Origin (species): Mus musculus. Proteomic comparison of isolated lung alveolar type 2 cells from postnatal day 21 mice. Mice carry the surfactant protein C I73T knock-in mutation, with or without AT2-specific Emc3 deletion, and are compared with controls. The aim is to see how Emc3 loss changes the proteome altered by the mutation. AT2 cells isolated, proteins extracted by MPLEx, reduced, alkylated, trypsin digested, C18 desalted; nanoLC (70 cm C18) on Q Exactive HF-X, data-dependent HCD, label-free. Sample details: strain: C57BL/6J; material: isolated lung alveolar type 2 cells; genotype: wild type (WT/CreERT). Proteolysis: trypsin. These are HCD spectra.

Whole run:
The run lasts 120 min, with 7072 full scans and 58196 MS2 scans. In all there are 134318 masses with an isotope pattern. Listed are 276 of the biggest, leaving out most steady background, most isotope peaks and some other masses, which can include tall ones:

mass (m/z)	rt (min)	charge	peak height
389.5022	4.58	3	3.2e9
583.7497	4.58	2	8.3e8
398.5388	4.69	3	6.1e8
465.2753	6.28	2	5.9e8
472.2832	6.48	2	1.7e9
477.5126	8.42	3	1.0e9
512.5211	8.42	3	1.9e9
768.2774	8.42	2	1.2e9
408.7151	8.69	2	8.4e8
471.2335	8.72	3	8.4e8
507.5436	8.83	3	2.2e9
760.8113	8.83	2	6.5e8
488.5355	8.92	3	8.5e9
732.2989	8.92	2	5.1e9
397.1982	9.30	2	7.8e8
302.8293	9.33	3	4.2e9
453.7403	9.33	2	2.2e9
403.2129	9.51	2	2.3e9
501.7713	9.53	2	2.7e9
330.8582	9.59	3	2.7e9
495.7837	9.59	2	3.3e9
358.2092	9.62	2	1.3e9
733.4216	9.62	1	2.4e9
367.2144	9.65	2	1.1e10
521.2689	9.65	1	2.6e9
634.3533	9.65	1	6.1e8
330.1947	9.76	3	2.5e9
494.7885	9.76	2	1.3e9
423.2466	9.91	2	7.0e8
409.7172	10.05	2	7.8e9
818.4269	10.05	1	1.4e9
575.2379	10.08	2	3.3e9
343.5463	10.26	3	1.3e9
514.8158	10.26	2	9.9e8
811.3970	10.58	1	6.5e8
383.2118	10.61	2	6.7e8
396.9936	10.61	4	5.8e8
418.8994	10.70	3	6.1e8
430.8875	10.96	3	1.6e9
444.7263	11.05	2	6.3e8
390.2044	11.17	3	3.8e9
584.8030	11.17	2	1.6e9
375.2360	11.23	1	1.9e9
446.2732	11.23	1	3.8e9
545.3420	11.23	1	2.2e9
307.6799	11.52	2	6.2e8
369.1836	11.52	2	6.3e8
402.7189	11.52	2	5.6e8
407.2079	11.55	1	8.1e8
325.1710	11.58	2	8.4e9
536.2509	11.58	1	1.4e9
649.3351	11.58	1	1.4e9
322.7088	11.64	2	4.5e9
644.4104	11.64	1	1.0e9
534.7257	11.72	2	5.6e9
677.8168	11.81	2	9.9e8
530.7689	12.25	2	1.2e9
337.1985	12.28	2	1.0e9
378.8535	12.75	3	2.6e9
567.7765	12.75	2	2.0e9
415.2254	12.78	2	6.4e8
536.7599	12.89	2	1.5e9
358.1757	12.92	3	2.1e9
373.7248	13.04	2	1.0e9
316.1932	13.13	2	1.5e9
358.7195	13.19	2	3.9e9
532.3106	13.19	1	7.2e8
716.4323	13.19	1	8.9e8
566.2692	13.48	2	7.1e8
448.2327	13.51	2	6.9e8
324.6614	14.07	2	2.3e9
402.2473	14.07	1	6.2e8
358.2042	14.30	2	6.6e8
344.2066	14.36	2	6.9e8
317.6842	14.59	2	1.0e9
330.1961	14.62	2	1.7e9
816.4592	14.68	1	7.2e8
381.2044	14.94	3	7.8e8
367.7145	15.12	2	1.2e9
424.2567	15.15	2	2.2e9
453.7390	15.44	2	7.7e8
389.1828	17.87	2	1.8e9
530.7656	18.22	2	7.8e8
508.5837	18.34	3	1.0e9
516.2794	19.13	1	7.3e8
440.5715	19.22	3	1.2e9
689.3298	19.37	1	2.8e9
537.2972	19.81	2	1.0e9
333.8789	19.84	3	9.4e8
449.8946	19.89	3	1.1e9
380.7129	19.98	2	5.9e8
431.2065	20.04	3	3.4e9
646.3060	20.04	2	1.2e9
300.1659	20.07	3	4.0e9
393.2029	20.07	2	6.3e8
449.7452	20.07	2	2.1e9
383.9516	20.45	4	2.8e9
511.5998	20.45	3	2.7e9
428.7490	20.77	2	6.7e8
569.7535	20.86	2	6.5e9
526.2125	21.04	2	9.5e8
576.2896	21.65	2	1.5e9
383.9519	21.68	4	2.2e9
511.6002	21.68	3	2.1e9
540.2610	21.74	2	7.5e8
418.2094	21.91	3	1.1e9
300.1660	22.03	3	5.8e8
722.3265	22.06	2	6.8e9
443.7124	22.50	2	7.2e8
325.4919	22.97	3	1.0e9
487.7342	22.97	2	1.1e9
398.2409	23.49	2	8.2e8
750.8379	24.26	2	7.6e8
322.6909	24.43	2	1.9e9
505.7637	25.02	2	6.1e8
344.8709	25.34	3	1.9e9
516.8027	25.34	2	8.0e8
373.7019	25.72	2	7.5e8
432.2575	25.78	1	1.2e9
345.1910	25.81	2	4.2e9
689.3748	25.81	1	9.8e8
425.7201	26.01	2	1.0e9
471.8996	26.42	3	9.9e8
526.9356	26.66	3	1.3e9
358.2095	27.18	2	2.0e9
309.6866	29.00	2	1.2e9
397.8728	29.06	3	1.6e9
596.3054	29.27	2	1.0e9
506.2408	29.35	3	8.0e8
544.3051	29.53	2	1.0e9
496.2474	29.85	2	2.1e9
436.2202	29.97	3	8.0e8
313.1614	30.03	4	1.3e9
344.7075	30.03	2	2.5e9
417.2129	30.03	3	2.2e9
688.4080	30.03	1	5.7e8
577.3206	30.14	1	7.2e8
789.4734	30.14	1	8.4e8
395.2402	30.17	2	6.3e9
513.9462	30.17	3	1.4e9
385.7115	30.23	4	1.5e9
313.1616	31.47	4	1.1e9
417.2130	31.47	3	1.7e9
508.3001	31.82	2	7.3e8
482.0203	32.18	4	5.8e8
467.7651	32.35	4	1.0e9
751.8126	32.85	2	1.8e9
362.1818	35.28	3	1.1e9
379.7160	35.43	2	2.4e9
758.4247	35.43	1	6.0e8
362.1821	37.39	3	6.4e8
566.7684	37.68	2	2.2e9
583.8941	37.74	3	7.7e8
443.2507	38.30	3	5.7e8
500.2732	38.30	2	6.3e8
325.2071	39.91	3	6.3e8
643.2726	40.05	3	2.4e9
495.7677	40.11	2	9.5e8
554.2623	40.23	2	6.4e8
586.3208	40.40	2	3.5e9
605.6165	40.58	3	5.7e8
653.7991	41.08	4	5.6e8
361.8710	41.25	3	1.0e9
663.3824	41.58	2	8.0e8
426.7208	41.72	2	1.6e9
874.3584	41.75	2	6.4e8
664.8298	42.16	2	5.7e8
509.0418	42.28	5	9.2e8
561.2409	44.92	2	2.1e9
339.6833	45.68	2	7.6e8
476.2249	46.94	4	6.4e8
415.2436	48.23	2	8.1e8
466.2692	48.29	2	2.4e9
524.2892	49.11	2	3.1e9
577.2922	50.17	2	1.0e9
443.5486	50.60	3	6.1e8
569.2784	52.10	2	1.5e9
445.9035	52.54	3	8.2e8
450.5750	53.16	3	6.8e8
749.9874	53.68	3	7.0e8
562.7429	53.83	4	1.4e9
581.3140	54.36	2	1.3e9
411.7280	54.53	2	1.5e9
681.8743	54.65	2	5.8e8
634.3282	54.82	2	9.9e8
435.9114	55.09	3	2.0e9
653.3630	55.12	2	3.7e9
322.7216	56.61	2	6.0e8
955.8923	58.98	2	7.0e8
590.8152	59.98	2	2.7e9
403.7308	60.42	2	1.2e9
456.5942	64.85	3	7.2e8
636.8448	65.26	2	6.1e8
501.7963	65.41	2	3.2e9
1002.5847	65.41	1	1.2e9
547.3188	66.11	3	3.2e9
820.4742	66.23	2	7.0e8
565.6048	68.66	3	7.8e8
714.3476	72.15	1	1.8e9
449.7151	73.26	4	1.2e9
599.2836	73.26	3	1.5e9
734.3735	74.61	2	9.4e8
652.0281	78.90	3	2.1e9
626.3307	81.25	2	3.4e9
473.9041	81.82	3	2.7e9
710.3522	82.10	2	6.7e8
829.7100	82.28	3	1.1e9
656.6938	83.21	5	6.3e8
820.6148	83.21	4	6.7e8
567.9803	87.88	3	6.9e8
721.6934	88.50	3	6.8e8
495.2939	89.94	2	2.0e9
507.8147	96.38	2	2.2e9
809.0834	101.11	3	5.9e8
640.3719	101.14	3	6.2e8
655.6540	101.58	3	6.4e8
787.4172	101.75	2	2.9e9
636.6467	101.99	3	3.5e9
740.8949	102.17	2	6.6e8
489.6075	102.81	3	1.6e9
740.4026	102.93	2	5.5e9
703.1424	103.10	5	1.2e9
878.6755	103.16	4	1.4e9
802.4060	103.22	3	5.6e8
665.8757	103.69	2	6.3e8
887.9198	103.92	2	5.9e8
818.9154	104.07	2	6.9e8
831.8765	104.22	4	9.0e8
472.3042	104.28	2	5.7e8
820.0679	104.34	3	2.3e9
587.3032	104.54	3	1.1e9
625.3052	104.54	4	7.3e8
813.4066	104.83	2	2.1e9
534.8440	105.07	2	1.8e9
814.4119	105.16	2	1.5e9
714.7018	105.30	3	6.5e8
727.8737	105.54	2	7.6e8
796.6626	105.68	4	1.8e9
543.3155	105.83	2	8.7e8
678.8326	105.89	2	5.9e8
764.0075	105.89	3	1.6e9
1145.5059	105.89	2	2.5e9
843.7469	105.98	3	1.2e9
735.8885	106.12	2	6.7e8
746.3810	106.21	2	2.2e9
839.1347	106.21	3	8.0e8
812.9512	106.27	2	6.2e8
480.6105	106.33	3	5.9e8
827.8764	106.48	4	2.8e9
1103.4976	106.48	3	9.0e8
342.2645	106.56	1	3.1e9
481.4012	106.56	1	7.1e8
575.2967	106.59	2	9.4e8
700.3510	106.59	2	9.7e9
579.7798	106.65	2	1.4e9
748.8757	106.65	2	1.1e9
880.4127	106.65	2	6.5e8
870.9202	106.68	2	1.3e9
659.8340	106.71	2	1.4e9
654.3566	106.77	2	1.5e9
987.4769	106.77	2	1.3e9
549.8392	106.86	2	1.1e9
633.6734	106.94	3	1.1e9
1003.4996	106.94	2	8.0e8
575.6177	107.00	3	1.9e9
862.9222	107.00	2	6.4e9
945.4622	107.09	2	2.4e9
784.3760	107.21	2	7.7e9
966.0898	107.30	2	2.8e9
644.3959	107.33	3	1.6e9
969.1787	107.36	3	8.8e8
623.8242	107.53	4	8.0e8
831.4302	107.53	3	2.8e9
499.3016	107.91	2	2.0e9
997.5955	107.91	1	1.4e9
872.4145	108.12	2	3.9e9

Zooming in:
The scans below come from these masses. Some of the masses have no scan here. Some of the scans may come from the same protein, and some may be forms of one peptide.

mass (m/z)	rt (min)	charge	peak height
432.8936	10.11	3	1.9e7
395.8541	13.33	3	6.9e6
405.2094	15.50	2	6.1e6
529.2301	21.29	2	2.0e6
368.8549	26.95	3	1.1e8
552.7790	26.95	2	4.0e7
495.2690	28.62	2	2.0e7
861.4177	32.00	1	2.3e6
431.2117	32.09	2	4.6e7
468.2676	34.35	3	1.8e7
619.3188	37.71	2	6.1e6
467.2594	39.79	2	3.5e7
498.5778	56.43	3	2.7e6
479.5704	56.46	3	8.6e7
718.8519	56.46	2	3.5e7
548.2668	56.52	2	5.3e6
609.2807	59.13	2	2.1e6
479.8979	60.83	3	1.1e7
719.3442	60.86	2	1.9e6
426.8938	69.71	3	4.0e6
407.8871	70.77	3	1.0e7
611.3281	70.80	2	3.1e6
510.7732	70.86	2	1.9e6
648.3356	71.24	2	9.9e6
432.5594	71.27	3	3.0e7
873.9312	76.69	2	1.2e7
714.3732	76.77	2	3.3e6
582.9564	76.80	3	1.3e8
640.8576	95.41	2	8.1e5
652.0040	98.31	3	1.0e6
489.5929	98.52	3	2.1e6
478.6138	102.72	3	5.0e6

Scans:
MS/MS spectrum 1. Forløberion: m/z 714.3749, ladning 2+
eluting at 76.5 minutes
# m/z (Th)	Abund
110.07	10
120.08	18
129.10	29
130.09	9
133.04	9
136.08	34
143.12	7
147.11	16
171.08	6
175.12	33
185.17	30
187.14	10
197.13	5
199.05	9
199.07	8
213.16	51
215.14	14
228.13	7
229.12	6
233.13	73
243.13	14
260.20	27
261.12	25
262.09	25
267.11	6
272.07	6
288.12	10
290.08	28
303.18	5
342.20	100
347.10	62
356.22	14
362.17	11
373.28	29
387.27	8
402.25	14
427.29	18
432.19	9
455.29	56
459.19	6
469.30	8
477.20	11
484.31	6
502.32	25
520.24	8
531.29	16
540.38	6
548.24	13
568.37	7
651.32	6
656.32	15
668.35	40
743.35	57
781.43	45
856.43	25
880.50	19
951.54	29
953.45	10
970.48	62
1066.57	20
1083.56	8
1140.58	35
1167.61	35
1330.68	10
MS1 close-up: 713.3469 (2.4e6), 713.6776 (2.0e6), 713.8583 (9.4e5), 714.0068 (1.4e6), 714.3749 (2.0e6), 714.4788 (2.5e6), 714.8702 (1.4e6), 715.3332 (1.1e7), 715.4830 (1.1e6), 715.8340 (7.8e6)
Peak labels: 175.12 y1+, 303.18 y2+, 402.25 y3+, 531.29 y4+, 668.35 y5+, 781.43 y6+, 880.50 y7+, 951.54 y8+, 1066.57 y9+, 1167.61 y10+, 1330.68 y11+, 261.12 b2+, 362.17 b3+, 477.20 b4+, 548.24 b5+, 651.32 y5-NH3+, 459.19 b4-H2O+, 233.13 a2+, 520.24 a5+, 288.12 int. TDA, 110.07 immonium H, 136.08 immonium Y
Peptide: PYTDAVIHEVQR (confidence 0.90)

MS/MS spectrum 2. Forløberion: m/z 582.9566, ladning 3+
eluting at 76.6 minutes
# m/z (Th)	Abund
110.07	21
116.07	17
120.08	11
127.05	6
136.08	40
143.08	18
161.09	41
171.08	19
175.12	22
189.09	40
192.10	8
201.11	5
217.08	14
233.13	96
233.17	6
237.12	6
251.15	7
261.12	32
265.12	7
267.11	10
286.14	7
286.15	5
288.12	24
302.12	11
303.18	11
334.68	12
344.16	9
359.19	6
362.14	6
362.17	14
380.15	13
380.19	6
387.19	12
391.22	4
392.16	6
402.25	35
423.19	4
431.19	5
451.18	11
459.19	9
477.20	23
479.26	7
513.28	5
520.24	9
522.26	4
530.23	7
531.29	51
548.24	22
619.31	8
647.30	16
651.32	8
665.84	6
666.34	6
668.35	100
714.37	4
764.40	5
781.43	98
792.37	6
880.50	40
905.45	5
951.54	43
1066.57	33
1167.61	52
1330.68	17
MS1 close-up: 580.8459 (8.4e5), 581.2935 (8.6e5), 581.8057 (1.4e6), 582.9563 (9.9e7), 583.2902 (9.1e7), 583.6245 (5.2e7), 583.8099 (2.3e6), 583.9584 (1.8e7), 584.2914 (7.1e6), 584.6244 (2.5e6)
Compared with scan 1, the neutral mass is about 319.11 Da heavier. The two peak together, so the shorter may have broken off the longer in the ion source. Shared peaks include that scan's y4+, y5+, y6+, y7+, y8+, y9+, y10+ and y11+.
Peak labels: 175.12 y1+, 303.18 y2+, 402.25 y3+, 531.29 y4+, 668.35 y5+, 334.68 y5++, 781.43 y6+, 391.22 y6++, 880.50 y7+, 951.54 y8+, 1066.57 y9+, 1167.61 y10+, 1330.68 y11+, 665.84 y11++, 714.37 y12++, 189.09 b2+, 286.15 y2-NH3+, 513.28 y4-H2O+, 651.32 y5-NH3+, 764.40 y6-NH3+, 171.08 b2-H2O+, 302.12 b3-H2O+, 161.09 a2+, 217.08 int. TD, 233.13 int. PY-CO, 237.12 int. YT-CO, 251.15 int. IH, 261.12 int. PY, 265.12 int. YT, 267.11 int. HE, 286.14 int. DAV, 288.12 int. TDA, 344.16 int. PYT-H2O, 362.14 int. YTD-H2O, 362.17 int. PYT, 380.15 int. YTD, 380.19 int. IHE, 387.19 int. TDAV, 392.16 int. MPY, 451.18 int. YTDA, 477.20 int. PYTD, 479.26 int. VIHE, 548.24 int. PYTDA, 647.30 int. PYTDAV, 110.07 immonium H, 136.08 immonium Y, 666.34 y11++ isotope
Peptide: TSMPYTDAVIHEVQR (confidence 0.99)

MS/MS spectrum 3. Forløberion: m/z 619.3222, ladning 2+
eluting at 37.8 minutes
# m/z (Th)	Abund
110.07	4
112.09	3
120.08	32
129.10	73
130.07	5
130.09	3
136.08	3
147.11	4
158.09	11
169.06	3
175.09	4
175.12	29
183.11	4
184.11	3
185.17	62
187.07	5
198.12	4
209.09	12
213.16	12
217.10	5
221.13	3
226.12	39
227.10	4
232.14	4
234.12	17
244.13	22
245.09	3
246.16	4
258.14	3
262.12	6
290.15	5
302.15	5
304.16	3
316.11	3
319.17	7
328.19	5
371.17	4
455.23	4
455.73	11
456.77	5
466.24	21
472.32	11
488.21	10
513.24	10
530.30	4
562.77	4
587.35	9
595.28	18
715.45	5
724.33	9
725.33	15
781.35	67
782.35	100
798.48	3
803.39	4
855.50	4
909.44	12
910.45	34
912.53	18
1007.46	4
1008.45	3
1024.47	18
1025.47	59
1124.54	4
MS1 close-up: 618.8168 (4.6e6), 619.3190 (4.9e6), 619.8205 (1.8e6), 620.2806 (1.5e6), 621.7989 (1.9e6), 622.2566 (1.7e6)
Peak labels: 175.12 y1+, 246.16 y2+, 472.32 y4+, 587.35 y5+, 715.45 y6+, 262.12 b2+, 158.09 y1-NH3+, 798.48 y7-CH4SO+, 855.50 y8-CH4SO+, 912.53 y9-CH4SO+, 245.09 b2-NH3+, 234.12 a2+, 112.09 immonium R-NH3, 120.08 immonium F
Peptide: NFGGM[+15.9949]KDLIAR (confidence 0.90)

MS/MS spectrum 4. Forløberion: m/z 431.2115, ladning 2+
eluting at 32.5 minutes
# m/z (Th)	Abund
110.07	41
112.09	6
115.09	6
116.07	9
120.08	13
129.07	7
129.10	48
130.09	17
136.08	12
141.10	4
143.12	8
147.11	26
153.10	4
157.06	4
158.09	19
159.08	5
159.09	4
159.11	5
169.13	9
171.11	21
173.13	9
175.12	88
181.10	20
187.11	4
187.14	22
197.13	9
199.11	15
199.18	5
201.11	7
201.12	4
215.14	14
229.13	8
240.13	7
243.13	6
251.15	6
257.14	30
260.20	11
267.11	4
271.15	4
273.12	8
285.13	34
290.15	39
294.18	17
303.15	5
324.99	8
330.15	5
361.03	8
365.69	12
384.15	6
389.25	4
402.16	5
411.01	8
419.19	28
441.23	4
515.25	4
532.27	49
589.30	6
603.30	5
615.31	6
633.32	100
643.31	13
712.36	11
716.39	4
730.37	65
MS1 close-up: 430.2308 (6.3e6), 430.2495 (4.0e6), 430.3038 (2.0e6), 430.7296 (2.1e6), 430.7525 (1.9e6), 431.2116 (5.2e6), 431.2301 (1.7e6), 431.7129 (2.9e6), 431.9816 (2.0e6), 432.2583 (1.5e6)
Peak labels: 175.12 y1+, 290.15 y2+, 419.19 y3+, 532.27 y4+, 633.32 y5+, 730.37 y6+, 365.69 y6++, 330.15 b3+, 158.09 y1-NH3+, 273.12 y2-NH3+, 402.16 y3-NH3+, 515.25 y4-NH3+, 615.31 y5-H2O+, 712.36 y6-H2O+, 201.11 a2+, 171.11 int. PT-CO, 181.10 int. PT-H2O, 187.14 int. TL-CO, 197.13 int. TL-H2O, 199.11 int. PT, 215.14 int. TL, 243.13 int. LE, 441.23 int. PTLE, 112.09 immonium R-NH3
Peptide: MPTLEDR (confidence 0.99)

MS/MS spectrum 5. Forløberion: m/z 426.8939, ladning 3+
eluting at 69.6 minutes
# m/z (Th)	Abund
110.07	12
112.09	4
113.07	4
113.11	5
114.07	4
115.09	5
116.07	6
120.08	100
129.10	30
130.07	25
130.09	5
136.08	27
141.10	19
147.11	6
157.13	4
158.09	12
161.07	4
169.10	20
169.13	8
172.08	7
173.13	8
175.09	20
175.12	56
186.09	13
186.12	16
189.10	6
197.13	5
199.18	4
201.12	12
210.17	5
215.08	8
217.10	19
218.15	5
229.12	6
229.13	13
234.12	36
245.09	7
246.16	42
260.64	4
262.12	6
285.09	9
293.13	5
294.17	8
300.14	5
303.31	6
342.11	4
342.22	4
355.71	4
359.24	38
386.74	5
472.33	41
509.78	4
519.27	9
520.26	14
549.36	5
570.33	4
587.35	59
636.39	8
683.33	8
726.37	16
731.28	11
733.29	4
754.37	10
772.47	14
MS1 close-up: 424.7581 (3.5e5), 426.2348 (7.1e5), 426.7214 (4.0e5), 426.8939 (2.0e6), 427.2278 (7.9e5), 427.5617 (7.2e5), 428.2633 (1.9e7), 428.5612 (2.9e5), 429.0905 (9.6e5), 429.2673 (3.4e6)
Relative to scan 3, this peptide measures about 41.03 Da heavier. Recurring here: scan 3's b2+, y1+, y2+, y4+ and y5+.
Peak labels: 175.12 y1+, 246.16 y2+, 359.24 y3+, 472.33 y4+, 587.35 y5+, 772.47 y6+, 386.74 y6++, 262.12 b2+, 158.09 y1-NH3+, 229.13 y2-NH3+, 342.22 y3-NH3+, 570.33 y5-NH3+, 245.09 b2-NH3+, 234.12 a2+, 201.12 int. DL-CO, 229.12 int. DL, 112.09 immonium R-NH3, 120.08 immonium F
Peptide: NFGGMK[+57.0215]DLIAR (confidence 0.90)

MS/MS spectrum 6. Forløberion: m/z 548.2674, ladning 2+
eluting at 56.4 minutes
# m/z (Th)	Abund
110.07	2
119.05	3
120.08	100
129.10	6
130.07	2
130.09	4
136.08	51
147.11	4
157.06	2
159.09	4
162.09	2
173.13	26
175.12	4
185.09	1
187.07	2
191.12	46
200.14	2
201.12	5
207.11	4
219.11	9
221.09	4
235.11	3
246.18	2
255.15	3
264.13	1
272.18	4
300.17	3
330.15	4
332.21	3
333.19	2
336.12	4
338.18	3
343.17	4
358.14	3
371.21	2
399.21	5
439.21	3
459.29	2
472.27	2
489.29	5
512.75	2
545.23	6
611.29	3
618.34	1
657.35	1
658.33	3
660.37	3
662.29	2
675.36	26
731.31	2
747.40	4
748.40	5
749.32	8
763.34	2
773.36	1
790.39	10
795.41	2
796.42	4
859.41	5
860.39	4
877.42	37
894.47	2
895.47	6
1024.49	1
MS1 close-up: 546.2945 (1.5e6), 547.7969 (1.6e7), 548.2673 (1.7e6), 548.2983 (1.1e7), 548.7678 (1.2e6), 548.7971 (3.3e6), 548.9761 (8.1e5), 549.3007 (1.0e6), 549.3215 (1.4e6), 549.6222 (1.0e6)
Peak labels: 147.11 y1+, 333.19 y2+, 489.29 y3+, 618.34 y4+, 675.36 y5+, 338.18 y5++, 790.39 y6+, 877.42 y7+, 439.21 y7++, 1024.49 y8+, 512.75 y8++, 219.11 b2+, 763.34 b7+, 129.10 y1-H2O+, 130.09 y1-NH3+, 472.27 y3-NH3+, 657.35 y5-H2O+, 658.33 y5-NH3+, 773.36 y6-NH3+, 859.41 y7-H2O+, 860.39 y7-NH3+, 191.12 a2+, 187.07 int. GE, 207.11 int. FS-CO, 235.11 int. FS, 343.17 int. GER, 120.08 immonium F, 159.09 immonium W
Peptide: AFSDGERWK (confidence 0.99)

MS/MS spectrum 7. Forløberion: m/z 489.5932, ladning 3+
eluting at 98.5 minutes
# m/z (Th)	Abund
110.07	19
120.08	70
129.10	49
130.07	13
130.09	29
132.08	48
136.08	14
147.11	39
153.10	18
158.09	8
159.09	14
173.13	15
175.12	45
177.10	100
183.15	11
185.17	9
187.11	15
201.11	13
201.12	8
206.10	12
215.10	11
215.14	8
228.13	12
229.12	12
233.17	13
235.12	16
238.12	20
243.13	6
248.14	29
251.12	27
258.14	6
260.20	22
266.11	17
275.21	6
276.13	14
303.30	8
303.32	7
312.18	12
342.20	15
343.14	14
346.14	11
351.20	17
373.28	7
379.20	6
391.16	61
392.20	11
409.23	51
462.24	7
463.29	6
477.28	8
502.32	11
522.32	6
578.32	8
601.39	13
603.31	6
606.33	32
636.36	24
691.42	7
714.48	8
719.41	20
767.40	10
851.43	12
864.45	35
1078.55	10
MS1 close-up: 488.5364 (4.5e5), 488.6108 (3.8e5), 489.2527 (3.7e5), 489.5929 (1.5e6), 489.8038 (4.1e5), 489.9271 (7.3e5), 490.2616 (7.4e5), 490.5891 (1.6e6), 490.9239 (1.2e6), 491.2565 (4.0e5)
Peak labels: 175.12 y1+, 312.18 y2+, 409.23 y3+, 522.32 y4+, 636.36 y5+, 767.40 y6+, 864.45 y7+, 276.13 b2+, 391.16 b3+, 603.31 b5+, 158.09 y1-NH3+, 392.20 y3-NH3+, 177.10 a1+, 248.14 a2+, 187.11 int. DV-CO, 215.10 int. DV, 228.13 int. NL, 235.12 int. PH, 343.14 int. PMN, 110.07 immonium H, 120.08 immonium F
Peptide: [+57.0215]-FADVIPMNLPHR (confidence 0.70)

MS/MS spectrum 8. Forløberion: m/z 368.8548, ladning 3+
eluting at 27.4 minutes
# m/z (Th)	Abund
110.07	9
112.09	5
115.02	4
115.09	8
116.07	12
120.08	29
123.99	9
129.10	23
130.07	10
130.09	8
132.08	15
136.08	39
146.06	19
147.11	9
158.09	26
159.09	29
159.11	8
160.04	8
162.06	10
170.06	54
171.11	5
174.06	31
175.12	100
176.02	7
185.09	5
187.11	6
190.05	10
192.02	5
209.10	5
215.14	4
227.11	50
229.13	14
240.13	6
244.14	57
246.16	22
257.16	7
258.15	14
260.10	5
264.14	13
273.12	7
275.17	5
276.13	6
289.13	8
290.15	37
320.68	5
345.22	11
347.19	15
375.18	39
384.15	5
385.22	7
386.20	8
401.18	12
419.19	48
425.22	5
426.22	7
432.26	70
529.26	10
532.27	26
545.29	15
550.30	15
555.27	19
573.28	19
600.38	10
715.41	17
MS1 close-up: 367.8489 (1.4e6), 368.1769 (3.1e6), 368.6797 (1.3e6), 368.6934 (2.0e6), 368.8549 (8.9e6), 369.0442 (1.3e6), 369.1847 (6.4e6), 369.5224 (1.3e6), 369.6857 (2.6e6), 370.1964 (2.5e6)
Relative to scan 4, this peptide measures about 243.13 Da heavier. Recurring here: that scan's y1+, y2+, y3+ and y4+. Shifted by that mass: that scan's b3+ to 573.28 (b5+ here).
Peak labels: 175.12 y1+, 290.15 y2+, 419.19 y3+, 532.27 y4+, 244.14 b2+, 375.18 b3+, 573.28 b5+, 158.09 y1-NH3+, 273.12 y2-NH3+, 401.18 y3-H2O+, 227.11 b2-NH3+, 555.27 b5-H2O+, 347.19 a3+, 545.29 a5+, 215.14 int. TL, 112.09 immonium R-NH3
Peptide: SRMPTLEDR (confidence 0.99)

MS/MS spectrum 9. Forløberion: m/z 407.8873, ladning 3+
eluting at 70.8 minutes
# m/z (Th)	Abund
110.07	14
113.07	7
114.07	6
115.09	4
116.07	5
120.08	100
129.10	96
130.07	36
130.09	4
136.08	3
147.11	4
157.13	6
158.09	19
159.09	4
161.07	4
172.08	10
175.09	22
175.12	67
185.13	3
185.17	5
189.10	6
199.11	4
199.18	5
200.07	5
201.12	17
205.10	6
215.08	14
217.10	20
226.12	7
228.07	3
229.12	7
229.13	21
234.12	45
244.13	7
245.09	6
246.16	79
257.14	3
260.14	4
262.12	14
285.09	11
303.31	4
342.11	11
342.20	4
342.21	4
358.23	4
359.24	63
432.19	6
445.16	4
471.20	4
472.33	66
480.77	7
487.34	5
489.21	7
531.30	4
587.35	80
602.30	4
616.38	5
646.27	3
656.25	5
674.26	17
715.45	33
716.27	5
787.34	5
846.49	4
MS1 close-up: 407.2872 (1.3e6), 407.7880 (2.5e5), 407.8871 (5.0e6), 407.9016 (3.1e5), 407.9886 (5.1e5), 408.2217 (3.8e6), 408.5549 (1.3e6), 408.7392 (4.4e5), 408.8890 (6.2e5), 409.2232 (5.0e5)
Relative to scan 5, the neutral mass is about 57.02 Da lighter. Shared peaks include scan 5's b2+, y1+, y2+, y3+, y4+ and y5+. Moved by the same mass, divided by the ion's charge: scan 5's y6+ to 715.45, y6++ to 358.23.
Peak labels: 175.12 y1+, 246.16 y2+, 359.24 y3+, 472.33 y4+, 587.35 y5+, 715.45 y6+, 358.23 y6++, 846.49 y7+, 480.77 y9++, 262.12 b2+, 158.09 y1-NH3+, 229.13 y2-NH3+, 342.21 y3-NH3+, 245.09 b2-NH3+, 234.12 a2+, 157.13 int. IA-CO, 185.13 int. IA, 201.12 int. DL-CO, 205.10 int. FG, 229.12 int. DL, 244.13 int. KD, 260.14 int. MK, 342.20 int. DLI, 432.19 int. GMKD, 120.08 immonium F
Peptide: NFGGMKDLIAR (confidence 0.99)

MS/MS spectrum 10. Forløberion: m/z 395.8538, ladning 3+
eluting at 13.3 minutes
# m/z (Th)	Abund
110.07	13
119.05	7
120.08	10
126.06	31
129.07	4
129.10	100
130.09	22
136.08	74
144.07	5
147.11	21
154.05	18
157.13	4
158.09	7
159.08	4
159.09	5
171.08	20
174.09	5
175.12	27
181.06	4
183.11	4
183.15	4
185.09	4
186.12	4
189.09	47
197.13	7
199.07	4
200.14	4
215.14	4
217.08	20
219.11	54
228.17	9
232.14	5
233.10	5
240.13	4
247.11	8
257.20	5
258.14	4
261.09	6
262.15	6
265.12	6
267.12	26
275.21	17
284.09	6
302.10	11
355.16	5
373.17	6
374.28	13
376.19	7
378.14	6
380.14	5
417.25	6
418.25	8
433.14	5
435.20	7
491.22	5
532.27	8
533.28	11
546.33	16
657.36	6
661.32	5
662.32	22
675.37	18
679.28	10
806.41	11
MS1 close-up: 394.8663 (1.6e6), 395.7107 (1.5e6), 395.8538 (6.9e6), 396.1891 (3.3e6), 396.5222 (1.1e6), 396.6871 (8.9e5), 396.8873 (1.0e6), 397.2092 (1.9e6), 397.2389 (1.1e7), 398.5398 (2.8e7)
Peak labels: 147.11 y1+, 275.21 y2+, 374.28 y3+, 546.33 y5+, 675.37 y6+, 806.41 y7+, 217.08 b2+, 380.14 b3+, 129.10 y1-H2O+, 130.09 y1-NH3+, 257.20 y2-H2O+, 657.36 y6-H2O+, 199.07 b2-H2O+, 189.09 a2+, 284.09 int. EGD-H2O, 302.10 int. EGD, 433.14 int. MEGD, 136.08 immonium Y
Peptide: SEYMEGDVKK (confidence 0.99)

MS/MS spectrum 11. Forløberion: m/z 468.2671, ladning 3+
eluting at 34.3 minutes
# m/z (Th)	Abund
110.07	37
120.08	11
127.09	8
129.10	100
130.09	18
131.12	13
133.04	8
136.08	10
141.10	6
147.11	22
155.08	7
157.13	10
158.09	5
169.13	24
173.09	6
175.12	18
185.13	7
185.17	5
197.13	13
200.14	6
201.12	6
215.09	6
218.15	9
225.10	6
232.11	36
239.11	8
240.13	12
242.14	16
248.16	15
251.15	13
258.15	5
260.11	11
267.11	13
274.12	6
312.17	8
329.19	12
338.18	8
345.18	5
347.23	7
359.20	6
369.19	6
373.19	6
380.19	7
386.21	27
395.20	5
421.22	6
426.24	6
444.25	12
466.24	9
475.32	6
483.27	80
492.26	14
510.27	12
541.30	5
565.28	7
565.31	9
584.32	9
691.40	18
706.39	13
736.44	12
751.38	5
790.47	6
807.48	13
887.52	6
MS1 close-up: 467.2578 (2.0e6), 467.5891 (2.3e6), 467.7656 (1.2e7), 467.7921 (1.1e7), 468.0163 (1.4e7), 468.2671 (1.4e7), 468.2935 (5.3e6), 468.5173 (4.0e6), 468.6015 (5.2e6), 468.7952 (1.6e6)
Peak labels: 175.12 y1+, 329.19 y3+, 386.21 y4+, 483.27 y5+, 242.14 y5++, 584.32 y6+, 201.12 b2+, 338.18 b3+, 510.27 b5+, 706.39 b7+, 158.09 y1-NH3+, 312.17 y3-NH3+, 369.19 y4-NH3+, 466.24 y5-NH3+, 421.22 b4-H2O+, 492.26 b5-H2O+, 110.07 immonium H
Peptide: LSHTAPVLTPGPGR (confidence 0.99)

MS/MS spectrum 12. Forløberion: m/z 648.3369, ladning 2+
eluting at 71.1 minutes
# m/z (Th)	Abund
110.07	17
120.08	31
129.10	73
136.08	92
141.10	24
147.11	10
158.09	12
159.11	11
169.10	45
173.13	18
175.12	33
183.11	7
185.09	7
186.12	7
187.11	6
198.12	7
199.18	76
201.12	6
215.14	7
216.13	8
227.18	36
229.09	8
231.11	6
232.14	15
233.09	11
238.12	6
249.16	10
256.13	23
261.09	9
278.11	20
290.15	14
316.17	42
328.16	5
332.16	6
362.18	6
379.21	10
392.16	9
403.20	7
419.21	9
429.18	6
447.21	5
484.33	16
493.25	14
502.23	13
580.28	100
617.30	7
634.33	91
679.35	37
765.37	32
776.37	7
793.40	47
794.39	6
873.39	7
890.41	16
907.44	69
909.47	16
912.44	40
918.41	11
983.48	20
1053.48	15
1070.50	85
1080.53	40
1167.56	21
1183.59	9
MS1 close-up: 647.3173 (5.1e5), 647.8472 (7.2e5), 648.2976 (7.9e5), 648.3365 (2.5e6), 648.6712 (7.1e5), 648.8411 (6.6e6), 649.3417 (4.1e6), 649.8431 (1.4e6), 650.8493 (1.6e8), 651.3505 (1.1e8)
Peak labels: 175.12 y1+, 232.14 y2+, 634.33 y6+, 765.37 y7+, 912.44 y8+, 983.48 y9+, 1080.53 y10+, 1167.56 y11+, 216.13 b2+, 158.09 y1-NH3+, 617.30 y6-NH3+, 198.12 b2-H2O+, 238.12 int. SPA-H2O, 256.13 int. SPA, 316.17 int. PAF, 332.16 int. PFS, 403.20 int. SPAF, 447.21 int. PAFM, 120.08 immonium F
Peptide: KSPAFMPFSAGR (confidence 0.99)
Probable second peptide in the scan: LLYNNVSNFGR (2+), giving 227.18 b2+, 379.21 y3+, 493.25 y4+, 580.28 y5+, 679.35 y6+, 793.40 y7+, 907.44 y8+, 1070.50 y9+, 1183.59 y10+

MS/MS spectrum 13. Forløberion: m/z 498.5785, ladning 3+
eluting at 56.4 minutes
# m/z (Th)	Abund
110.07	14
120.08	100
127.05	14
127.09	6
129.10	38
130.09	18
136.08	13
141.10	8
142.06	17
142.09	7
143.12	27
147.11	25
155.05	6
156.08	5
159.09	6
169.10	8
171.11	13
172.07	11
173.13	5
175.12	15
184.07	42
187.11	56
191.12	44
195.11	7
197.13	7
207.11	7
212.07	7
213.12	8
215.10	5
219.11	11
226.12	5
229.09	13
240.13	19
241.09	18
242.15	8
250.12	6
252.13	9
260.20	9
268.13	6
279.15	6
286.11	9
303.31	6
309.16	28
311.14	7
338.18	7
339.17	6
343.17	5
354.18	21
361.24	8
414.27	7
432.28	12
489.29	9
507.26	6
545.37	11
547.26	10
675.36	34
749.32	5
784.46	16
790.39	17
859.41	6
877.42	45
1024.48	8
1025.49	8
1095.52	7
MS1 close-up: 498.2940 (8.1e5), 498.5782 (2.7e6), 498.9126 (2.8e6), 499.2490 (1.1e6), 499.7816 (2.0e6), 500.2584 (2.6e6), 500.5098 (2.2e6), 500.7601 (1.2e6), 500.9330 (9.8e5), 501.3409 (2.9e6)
Against scan 6, the neutral mass is about 398.19 Da heavier. The peaks in common include scan 6's y1+, y3+, y5+, y5++, y6+, y7+ and y8+.
Peak labels: 147.11 y1+, 489.29 y3+, 675.36 y5+, 338.18 y5++, 790.39 y6+, 877.42 y7+, 1024.48 y8+, 1095.52 y9+, 229.09 b2+, 286.11 b3+, 129.10 y1-H2O+, 130.09 y1-NH3+, 859.41 y7-H2O+, 212.07 b2-NH3+, 242.15 int. GIA, 343.17 int. GER, 120.08 immonium F, 159.09 immonium W, 1025.49 y8+ isotope
Peptide: [+57.0215]-GNGIAFSDGERWK (confidence 0.50)

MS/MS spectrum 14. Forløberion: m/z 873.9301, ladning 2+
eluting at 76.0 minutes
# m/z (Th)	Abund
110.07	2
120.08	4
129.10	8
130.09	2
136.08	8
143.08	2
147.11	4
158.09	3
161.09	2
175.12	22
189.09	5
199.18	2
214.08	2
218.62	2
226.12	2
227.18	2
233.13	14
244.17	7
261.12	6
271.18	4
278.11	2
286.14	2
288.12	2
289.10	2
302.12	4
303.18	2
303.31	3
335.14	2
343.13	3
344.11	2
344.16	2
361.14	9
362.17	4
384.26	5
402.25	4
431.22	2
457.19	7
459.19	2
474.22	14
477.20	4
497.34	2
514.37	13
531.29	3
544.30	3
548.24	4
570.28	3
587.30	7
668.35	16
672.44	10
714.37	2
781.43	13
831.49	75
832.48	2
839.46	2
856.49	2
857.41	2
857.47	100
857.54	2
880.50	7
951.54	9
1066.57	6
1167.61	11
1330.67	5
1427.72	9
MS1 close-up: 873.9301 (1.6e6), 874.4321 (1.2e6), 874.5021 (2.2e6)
The same neutral mass as scan 2, in a different charge state. Recurring here: scan 2's y5+, y6+, y7+, y8+, y9+, y10+, y11+ and y12++.
Peak labels: 175.12 y1+, 303.18 y2+, 402.25 y3+, 531.29 y4+, 668.35 y5+, 781.43 y6+, 880.50 y7+, 951.54 y8+, 1066.57 y9+, 1167.61 y10+, 1330.67 y11+, 1427.72 y12+, 714.37 y12++, 189.09 b2+, 158.09 y1-NH3+, 302.12 b3-H2O+, 161.09 a2+, 286.14 int. DAV, 288.12 int. TDA, 344.16 int. PYT-H2O, 362.17 int. PYT, 477.20 int. PYTD, 548.24 int. PYTDA, 110.07 immonium H, 136.08 immonium Y
Peptide: TSMPYTDAVIHEVQR (confidence 0.99)

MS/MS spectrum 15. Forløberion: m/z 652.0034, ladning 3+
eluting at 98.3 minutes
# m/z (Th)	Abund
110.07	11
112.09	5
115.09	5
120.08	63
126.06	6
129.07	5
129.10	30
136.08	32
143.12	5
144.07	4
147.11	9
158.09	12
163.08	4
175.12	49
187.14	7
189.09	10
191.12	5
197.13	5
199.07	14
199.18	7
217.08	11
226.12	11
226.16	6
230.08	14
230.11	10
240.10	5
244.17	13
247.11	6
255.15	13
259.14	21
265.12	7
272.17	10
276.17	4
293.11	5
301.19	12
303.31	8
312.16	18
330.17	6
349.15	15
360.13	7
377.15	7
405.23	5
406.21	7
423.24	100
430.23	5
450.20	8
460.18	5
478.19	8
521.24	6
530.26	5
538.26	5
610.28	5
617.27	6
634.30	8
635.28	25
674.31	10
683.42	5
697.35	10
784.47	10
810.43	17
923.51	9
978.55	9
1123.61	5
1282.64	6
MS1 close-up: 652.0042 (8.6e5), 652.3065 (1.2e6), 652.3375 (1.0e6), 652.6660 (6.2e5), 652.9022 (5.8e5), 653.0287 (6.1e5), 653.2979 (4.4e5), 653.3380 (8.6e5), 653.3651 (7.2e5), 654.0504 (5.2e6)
Peak labels: 147.11 y1+, 697.35 y5+, 810.43 y6+, 923.51 y7+, 1282.64 y10+, 217.08 b2+, 330.17 b3+, 129.10 y1-H2O+, 199.07 b2-H2O+, 312.16 b3-H2O+, 189.09 a2+, 112.09 immonium R-NH3, 136.08 immonium Y
Peptide: DTLITQC[+57.0215]AQILAC[+57.0215]YRK (confidence 0.90)

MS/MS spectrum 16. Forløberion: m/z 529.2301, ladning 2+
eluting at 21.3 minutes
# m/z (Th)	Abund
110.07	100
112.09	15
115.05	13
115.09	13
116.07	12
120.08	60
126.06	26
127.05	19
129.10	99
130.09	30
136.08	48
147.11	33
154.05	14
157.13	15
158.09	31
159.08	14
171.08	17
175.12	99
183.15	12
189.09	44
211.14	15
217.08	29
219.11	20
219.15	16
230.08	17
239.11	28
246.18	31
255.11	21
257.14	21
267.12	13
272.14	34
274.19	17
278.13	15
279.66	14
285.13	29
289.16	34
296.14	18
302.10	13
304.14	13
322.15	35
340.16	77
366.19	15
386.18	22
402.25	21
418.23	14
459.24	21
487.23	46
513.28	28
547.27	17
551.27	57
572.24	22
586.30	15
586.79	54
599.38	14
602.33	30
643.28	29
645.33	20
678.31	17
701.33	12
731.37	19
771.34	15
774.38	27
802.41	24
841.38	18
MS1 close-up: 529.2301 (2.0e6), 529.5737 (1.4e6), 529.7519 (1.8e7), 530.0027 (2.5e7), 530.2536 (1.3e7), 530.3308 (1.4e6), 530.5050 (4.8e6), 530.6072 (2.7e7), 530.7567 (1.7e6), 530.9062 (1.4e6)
Compared with scan 10, the neutral mass is about 128.09 Da lighter. The peaks in common include scan 10's b2+ and y1+. Shifted by that mass: scan 10's y3+ to 246.18 (y2+ here), y5+ to 418.23 (y4+ here), y6+ to 547.27 (y5+ here), y7+ to 678.31 (y6+ here).
Peak labels: 147.11 y1+, 246.18 y2+, 418.23 y4+, 547.27 y5+, 678.31 y6+, 841.38 y7+, 217.08 b2+, 129.10 y1-H2O+, 130.09 y1-NH3+, 189.09 a2+, 136.08 immonium Y
Peptide: SEYMEGDVK (confidence 0.99)

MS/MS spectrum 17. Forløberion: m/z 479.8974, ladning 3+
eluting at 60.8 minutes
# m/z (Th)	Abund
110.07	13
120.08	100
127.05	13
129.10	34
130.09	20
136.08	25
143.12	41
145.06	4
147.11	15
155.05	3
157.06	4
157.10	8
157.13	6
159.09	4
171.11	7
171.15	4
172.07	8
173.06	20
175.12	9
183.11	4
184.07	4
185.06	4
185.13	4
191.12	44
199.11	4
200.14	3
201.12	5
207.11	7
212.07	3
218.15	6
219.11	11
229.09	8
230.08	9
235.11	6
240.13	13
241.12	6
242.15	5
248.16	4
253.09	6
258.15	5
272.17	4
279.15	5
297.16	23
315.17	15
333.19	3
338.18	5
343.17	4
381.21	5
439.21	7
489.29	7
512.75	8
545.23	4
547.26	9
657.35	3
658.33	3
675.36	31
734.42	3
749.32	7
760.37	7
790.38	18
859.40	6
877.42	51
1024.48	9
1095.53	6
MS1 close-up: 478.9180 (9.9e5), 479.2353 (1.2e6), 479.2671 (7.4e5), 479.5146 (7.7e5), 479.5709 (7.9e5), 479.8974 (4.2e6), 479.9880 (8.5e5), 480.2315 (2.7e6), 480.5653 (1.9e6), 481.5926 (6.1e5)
Against scan 6, this peptide measures about 342.15 Da heavier. Recurring here: that scan's y3+, y5+, y5++, y6+, y7+, y7++, y8+ and y8++.
Peak labels: 147.11 y1+, 333.19 y2+, 489.29 y3+, 675.36 y5+, 338.18 y5++, 790.38 y6+, 877.42 y7+, 439.21 y7++, 1024.48 y8+, 512.75 y8++, 1095.53 y9+, 173.06 b2+, 230.08 b3+, 129.10 y1-H2O+, 130.09 y1-NH3+, 657.35 y5-H2O+, 658.33 y5-NH3+, 859.40 y7-H2O+, 155.05 b2-H2O+, 212.07 b3-H2O+, 145.06 a2+, 143.12 int. GI-CO, 157.13 int. IA-CO, 171.11 int. GI, 185.13 int. IA, 191.12 int. AF-CO, 207.11 int. FS-CO, 219.11 int. AF, 235.11 int. FS, 242.15 int. GIA, 343.17 int. GER, 120.08 immonium F, 159.09 immonium W
Peptide: GN[+0.9840]GIAFSDGERWK (confidence 0.95)

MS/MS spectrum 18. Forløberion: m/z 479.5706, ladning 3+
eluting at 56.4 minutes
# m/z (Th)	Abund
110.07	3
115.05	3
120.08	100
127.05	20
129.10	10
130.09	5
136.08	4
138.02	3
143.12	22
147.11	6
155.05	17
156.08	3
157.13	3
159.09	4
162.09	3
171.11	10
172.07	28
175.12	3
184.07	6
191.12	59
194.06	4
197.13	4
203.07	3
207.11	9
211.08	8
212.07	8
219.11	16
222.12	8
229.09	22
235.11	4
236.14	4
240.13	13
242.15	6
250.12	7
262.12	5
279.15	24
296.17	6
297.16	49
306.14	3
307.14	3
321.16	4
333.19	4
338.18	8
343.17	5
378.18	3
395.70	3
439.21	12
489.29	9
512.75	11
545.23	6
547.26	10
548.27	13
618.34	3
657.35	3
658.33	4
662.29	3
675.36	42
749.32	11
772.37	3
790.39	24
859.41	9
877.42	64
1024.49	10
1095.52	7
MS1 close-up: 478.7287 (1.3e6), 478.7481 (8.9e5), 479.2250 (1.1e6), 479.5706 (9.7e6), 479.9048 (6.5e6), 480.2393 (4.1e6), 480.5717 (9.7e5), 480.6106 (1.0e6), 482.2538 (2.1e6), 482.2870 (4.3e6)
Compared with scan 17, the neutral mass is about 0.98 Da lighter. The peaks in common include that scan's y5+, y5++, y6+, y7+, y7++, y8+, y8++ and y9+. Moved by the same mass: that scan's b2+ to 172.07, b3+ to 229.09.
Peak labels: 147.11 y1+, 333.19 y2+, 489.29 y3+, 618.34 y4+, 675.36 y5+, 338.18 y5++, 790.39 y6+, 395.70 y6++, 877.42 y7+, 439.21 y7++, 1024.49 y8+, 512.75 y8++, 1095.52 y9+, 548.27 y9++, 172.07 b2+, 229.09 b3+, 129.10 y1-H2O+, 130.09 y1-NH3+, 657.35 y5-H2O+, 658.33 y5-NH3+, 772.37 y6-H2O+, 859.41 y7-H2O+, 155.05 b2-NH3+, 211.08 b3-H2O+, 212.07 b3-NH3+, 143.12 int. GI-CO, 171.11 int. GI, 191.12 int. AF-CO, 203.07 int. SD, 207.11 int. FS-CO, 219.11 int. AF, 235.11 int. FS, 242.15 int. GIA, 306.14 int. AFS, 343.17 int. GER, 120.08 immonium F, 159.09 immonium W
Peptide: GNGIAFSDGERWK (confidence 0.99)

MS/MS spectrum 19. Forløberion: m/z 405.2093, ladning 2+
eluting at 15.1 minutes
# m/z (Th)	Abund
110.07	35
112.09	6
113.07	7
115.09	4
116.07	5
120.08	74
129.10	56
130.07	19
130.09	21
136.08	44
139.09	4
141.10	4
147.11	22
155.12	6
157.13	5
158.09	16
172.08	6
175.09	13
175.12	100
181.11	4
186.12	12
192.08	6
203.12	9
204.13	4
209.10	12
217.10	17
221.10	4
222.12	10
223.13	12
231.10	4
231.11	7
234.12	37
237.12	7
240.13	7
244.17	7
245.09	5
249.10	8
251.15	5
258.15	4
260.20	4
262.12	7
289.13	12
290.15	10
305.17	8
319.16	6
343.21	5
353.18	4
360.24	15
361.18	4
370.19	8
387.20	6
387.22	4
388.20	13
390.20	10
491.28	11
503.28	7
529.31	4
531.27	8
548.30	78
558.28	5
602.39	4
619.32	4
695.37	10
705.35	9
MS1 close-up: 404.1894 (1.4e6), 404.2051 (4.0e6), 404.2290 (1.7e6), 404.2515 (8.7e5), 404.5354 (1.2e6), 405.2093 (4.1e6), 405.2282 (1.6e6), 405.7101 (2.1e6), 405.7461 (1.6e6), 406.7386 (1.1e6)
Peak labels: 175.12 y1+, 360.24 y3+, 491.28 y4+, 548.30 y5+, 695.37 y6+, 262.12 b2+, 158.09 y1-NH3+, 343.21 y3-NH3+, 531.27 y5-NH3+, 245.09 b2-NH3+, 234.12 a2+, 186.12 int. GK, 112.09 immonium R-NH3, 120.08 immonium F
Peptide: NFGMGKR (confidence 0.99)

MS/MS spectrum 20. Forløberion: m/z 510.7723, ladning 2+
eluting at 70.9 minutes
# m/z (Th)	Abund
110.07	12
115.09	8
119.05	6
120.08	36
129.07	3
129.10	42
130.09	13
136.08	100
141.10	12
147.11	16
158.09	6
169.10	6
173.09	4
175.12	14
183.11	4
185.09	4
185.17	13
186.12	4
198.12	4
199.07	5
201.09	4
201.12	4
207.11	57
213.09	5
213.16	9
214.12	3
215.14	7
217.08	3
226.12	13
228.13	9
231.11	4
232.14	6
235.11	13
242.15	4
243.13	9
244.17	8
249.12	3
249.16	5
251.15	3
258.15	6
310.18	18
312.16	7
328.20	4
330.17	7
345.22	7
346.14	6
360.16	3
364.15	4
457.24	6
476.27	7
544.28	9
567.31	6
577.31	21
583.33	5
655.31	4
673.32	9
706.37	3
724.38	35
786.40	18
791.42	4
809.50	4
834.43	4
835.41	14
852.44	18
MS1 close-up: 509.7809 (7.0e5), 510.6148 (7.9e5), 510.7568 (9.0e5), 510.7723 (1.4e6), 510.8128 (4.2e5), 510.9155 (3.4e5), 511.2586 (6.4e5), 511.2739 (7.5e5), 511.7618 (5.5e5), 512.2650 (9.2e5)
Peak labels: 175.12 y1+, 232.14 y2+, 345.22 y3+, 476.27 y4+, 577.31 y5+, 724.38 y6+, 852.44 y7+, 169.10 b2+, 158.09 y1-NH3+, 328.20 y3-NH3+, 706.37 y6-H2O+, 834.43 y7-H2O+, 835.41 y7-NH3+, 141.10 a2+, 120.08 immonium F
Peptide: APQFTMLGR (confidence 0.99)
Probable second peptide in the scan: AYLESFYK (2+), giving 147.11 y1+, 235.11 b2+, 310.18 y2+, 457.24 y3+, 544.28 y4+, 673.32 y5+, 786.40 y6+

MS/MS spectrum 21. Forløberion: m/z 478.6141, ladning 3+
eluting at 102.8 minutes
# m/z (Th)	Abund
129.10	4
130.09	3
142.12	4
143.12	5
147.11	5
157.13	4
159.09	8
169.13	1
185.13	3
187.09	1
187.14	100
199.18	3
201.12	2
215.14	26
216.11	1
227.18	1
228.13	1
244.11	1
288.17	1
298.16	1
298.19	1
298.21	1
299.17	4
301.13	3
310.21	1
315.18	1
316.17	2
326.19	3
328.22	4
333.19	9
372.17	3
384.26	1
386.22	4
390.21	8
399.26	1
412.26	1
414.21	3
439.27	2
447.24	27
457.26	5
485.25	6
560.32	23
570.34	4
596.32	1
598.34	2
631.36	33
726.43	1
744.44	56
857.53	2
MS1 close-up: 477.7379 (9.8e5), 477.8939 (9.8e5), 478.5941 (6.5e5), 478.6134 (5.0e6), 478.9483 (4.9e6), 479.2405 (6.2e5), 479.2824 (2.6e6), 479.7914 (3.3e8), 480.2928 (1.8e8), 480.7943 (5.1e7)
Peak labels: 147.11 y1+, 439.27 y8++, 129.10 y1-H2O+, 130.09 y1-NH3+
Peptide: SQDLLTSLTKLSK (confidence 0.60)

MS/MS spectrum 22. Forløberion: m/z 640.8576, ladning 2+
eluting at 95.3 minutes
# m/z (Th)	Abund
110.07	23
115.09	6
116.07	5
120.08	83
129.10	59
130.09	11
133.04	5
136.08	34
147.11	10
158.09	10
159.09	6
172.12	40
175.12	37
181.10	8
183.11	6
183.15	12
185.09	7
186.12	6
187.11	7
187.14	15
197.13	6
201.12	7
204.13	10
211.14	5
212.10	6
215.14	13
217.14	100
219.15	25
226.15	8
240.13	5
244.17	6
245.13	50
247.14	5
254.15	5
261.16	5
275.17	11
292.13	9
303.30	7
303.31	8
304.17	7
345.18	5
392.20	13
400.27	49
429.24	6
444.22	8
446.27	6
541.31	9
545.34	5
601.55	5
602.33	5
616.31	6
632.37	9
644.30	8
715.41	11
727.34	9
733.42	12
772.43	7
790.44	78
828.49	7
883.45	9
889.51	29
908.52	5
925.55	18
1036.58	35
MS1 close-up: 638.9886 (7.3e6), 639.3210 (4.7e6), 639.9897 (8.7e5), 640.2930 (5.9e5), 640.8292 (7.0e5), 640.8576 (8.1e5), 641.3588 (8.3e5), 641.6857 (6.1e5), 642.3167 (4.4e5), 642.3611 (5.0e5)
Peak labels: 175.12 y1+, 446.27 y4+, 545.34 y5+, 632.37 y6+, 733.42 y7+, 790.44 y8+, 889.51 y9+, 1036.58 y10+, 245.13 b2+, 392.20 b3+, 158.09 y1-NH3+, 429.24 y4-NH3+, 715.41 y7-H2O+, 772.43 y8-H2O+, 217.14 a2+, 187.11 int. SV, 187.14 int. TI-CO, 197.13 int. TI-H2O, 215.14 int. TI, 219.15 int. FV-CO, 247.14 int. FV, 261.16 int. IF, 304.17 int. FVG, 345.18 int. VGTS, 120.08 immonium F
Peptide: MIFVGTSVGTIR (confidence 0.99)

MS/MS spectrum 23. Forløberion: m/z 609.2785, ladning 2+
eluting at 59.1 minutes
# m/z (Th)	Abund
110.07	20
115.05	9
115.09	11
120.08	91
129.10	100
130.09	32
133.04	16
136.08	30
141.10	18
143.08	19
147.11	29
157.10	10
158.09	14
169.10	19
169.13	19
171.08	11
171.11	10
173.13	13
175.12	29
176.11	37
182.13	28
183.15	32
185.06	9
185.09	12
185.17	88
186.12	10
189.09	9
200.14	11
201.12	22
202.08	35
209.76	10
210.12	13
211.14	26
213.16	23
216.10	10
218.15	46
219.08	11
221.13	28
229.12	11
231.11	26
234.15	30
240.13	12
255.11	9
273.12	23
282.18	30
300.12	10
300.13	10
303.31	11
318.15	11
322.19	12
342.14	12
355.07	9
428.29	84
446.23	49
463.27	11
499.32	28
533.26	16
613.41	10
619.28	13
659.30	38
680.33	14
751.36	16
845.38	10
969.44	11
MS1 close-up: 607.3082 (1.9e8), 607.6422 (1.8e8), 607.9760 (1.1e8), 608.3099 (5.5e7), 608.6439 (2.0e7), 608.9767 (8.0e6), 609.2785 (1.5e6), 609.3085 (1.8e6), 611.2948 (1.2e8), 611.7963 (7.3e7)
Peak labels: 147.11 y1+, 234.15 y2+, 446.23 y4+, 533.26 y5+, 680.33 y6+, 751.36 y7+, 969.44 y9+, 129.10 y1-H2O+, 130.09 y1-NH3+, 231.11 b2-H2O+, 318.15 b3-H2O+, 221.13 a2+, 300.12 int. SPD, 120.08 immonium F
Peptide: FTSMAFSPDSK (confidence 0.99)

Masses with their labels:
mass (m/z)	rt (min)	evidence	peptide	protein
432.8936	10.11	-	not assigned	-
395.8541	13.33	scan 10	SEYMEGDVKK	Anpep
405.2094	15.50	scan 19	NFGMGKR	Cyp2f2 (or a close relative)
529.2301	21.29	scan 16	SEYMEGDVK	Anpep
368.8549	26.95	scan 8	SRMPTLEDR	Cyp2f2
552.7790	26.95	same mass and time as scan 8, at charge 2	SRMPTLEDR	Cyp2f2
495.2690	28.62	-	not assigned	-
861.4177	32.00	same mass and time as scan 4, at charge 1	MPTLEDR	Cyp2f2
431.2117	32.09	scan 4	MPTLEDR	Cyp2f2
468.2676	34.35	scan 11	LSHTAPVLTPGPGR	Cimap1b
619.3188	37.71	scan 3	NFGGM[+15.9949]KDLIAR	Cyp2f2
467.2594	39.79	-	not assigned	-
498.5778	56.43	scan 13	[+57.0215]-GNGIAFSDGERWK (uncertain)	Cyp2f2, if the peptide is right
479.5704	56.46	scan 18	GNGIAFSDGERWK	Cyp2f2
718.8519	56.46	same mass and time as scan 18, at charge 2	GNGIAFSDGERWK	Cyp2f2
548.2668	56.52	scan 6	AFSDGERWK	Cyp2f2
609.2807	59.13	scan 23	FTSMAFSPDSK	Cfap57
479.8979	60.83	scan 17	GN[+0.9840]GIAFSDGERWK	Cyp2f2
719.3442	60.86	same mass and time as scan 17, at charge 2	GN[+0.9840]GIAFSDGERWK	Cyp2f2
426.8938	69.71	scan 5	NFGGMK[+57.0215]DLIAR	Cyp2f2
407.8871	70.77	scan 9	NFGGMKDLIAR	Cyp2f2
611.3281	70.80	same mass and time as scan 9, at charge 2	NFGGMKDLIAR	Cyp2f2
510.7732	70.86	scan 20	APQFTMLGR	Cimap1b
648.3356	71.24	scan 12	KSPAFMPFSAGR	Cyp2f2
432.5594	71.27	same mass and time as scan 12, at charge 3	KSPAFMPFSAGR	Cyp2f2
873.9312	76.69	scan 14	TSMPYTDAVIHEVQR	Cyp2f2
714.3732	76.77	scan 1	PYTDAVIHEVQR	Cyp2f2
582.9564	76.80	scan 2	TSMPYTDAVIHEVQR	Cyp2f2
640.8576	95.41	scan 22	MIFVGTSVGTIR	Cfap57
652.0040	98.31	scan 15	DTLITQC[+57.0215]AQILAC[+57.0215]YRK	Sec24c
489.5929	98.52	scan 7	[+57.0215]-FADVIPMNLPHR (uncertain)	Cyp2f2, if the peptide is right
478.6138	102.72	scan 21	SQDLLTSLTKLSK (uncertain)	Cyp2f2, if the peptide is right

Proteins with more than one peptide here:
- Scans 1, 2, 3, 4, 5, 6, 8, 9, 12, 14, 17, 18 and 19: 9 peptides of Cytochrome P450 2F2 (Cyp2f2, P33267). These scans cover residues 110-122, 134-140, 237-247, 335-358 and 422-433 of its 491 residues. 1 of the peptides could also come from a close relative. Scans 7, 13 and 21 may belong here too.
- Scans 10 and 16: 2 peptides of Aminopeptidase N (Anpep, P97449). These scans cover residues 196-205 of its 966 residues.
- Scans 11 and 20: 2 peptides of Ciliary microtubule associated protein 1B (Cimap1b, Q5M8M2). These scans cover residues 93-106 and 199-207 of its 238 residues.
- Scans 22 and 23: 2 peptides of Cilia- and flagella-associated protein 57 (Cfap57, Q9D180). These scans cover residues 110-120 and 607-618 of its 1249 residues.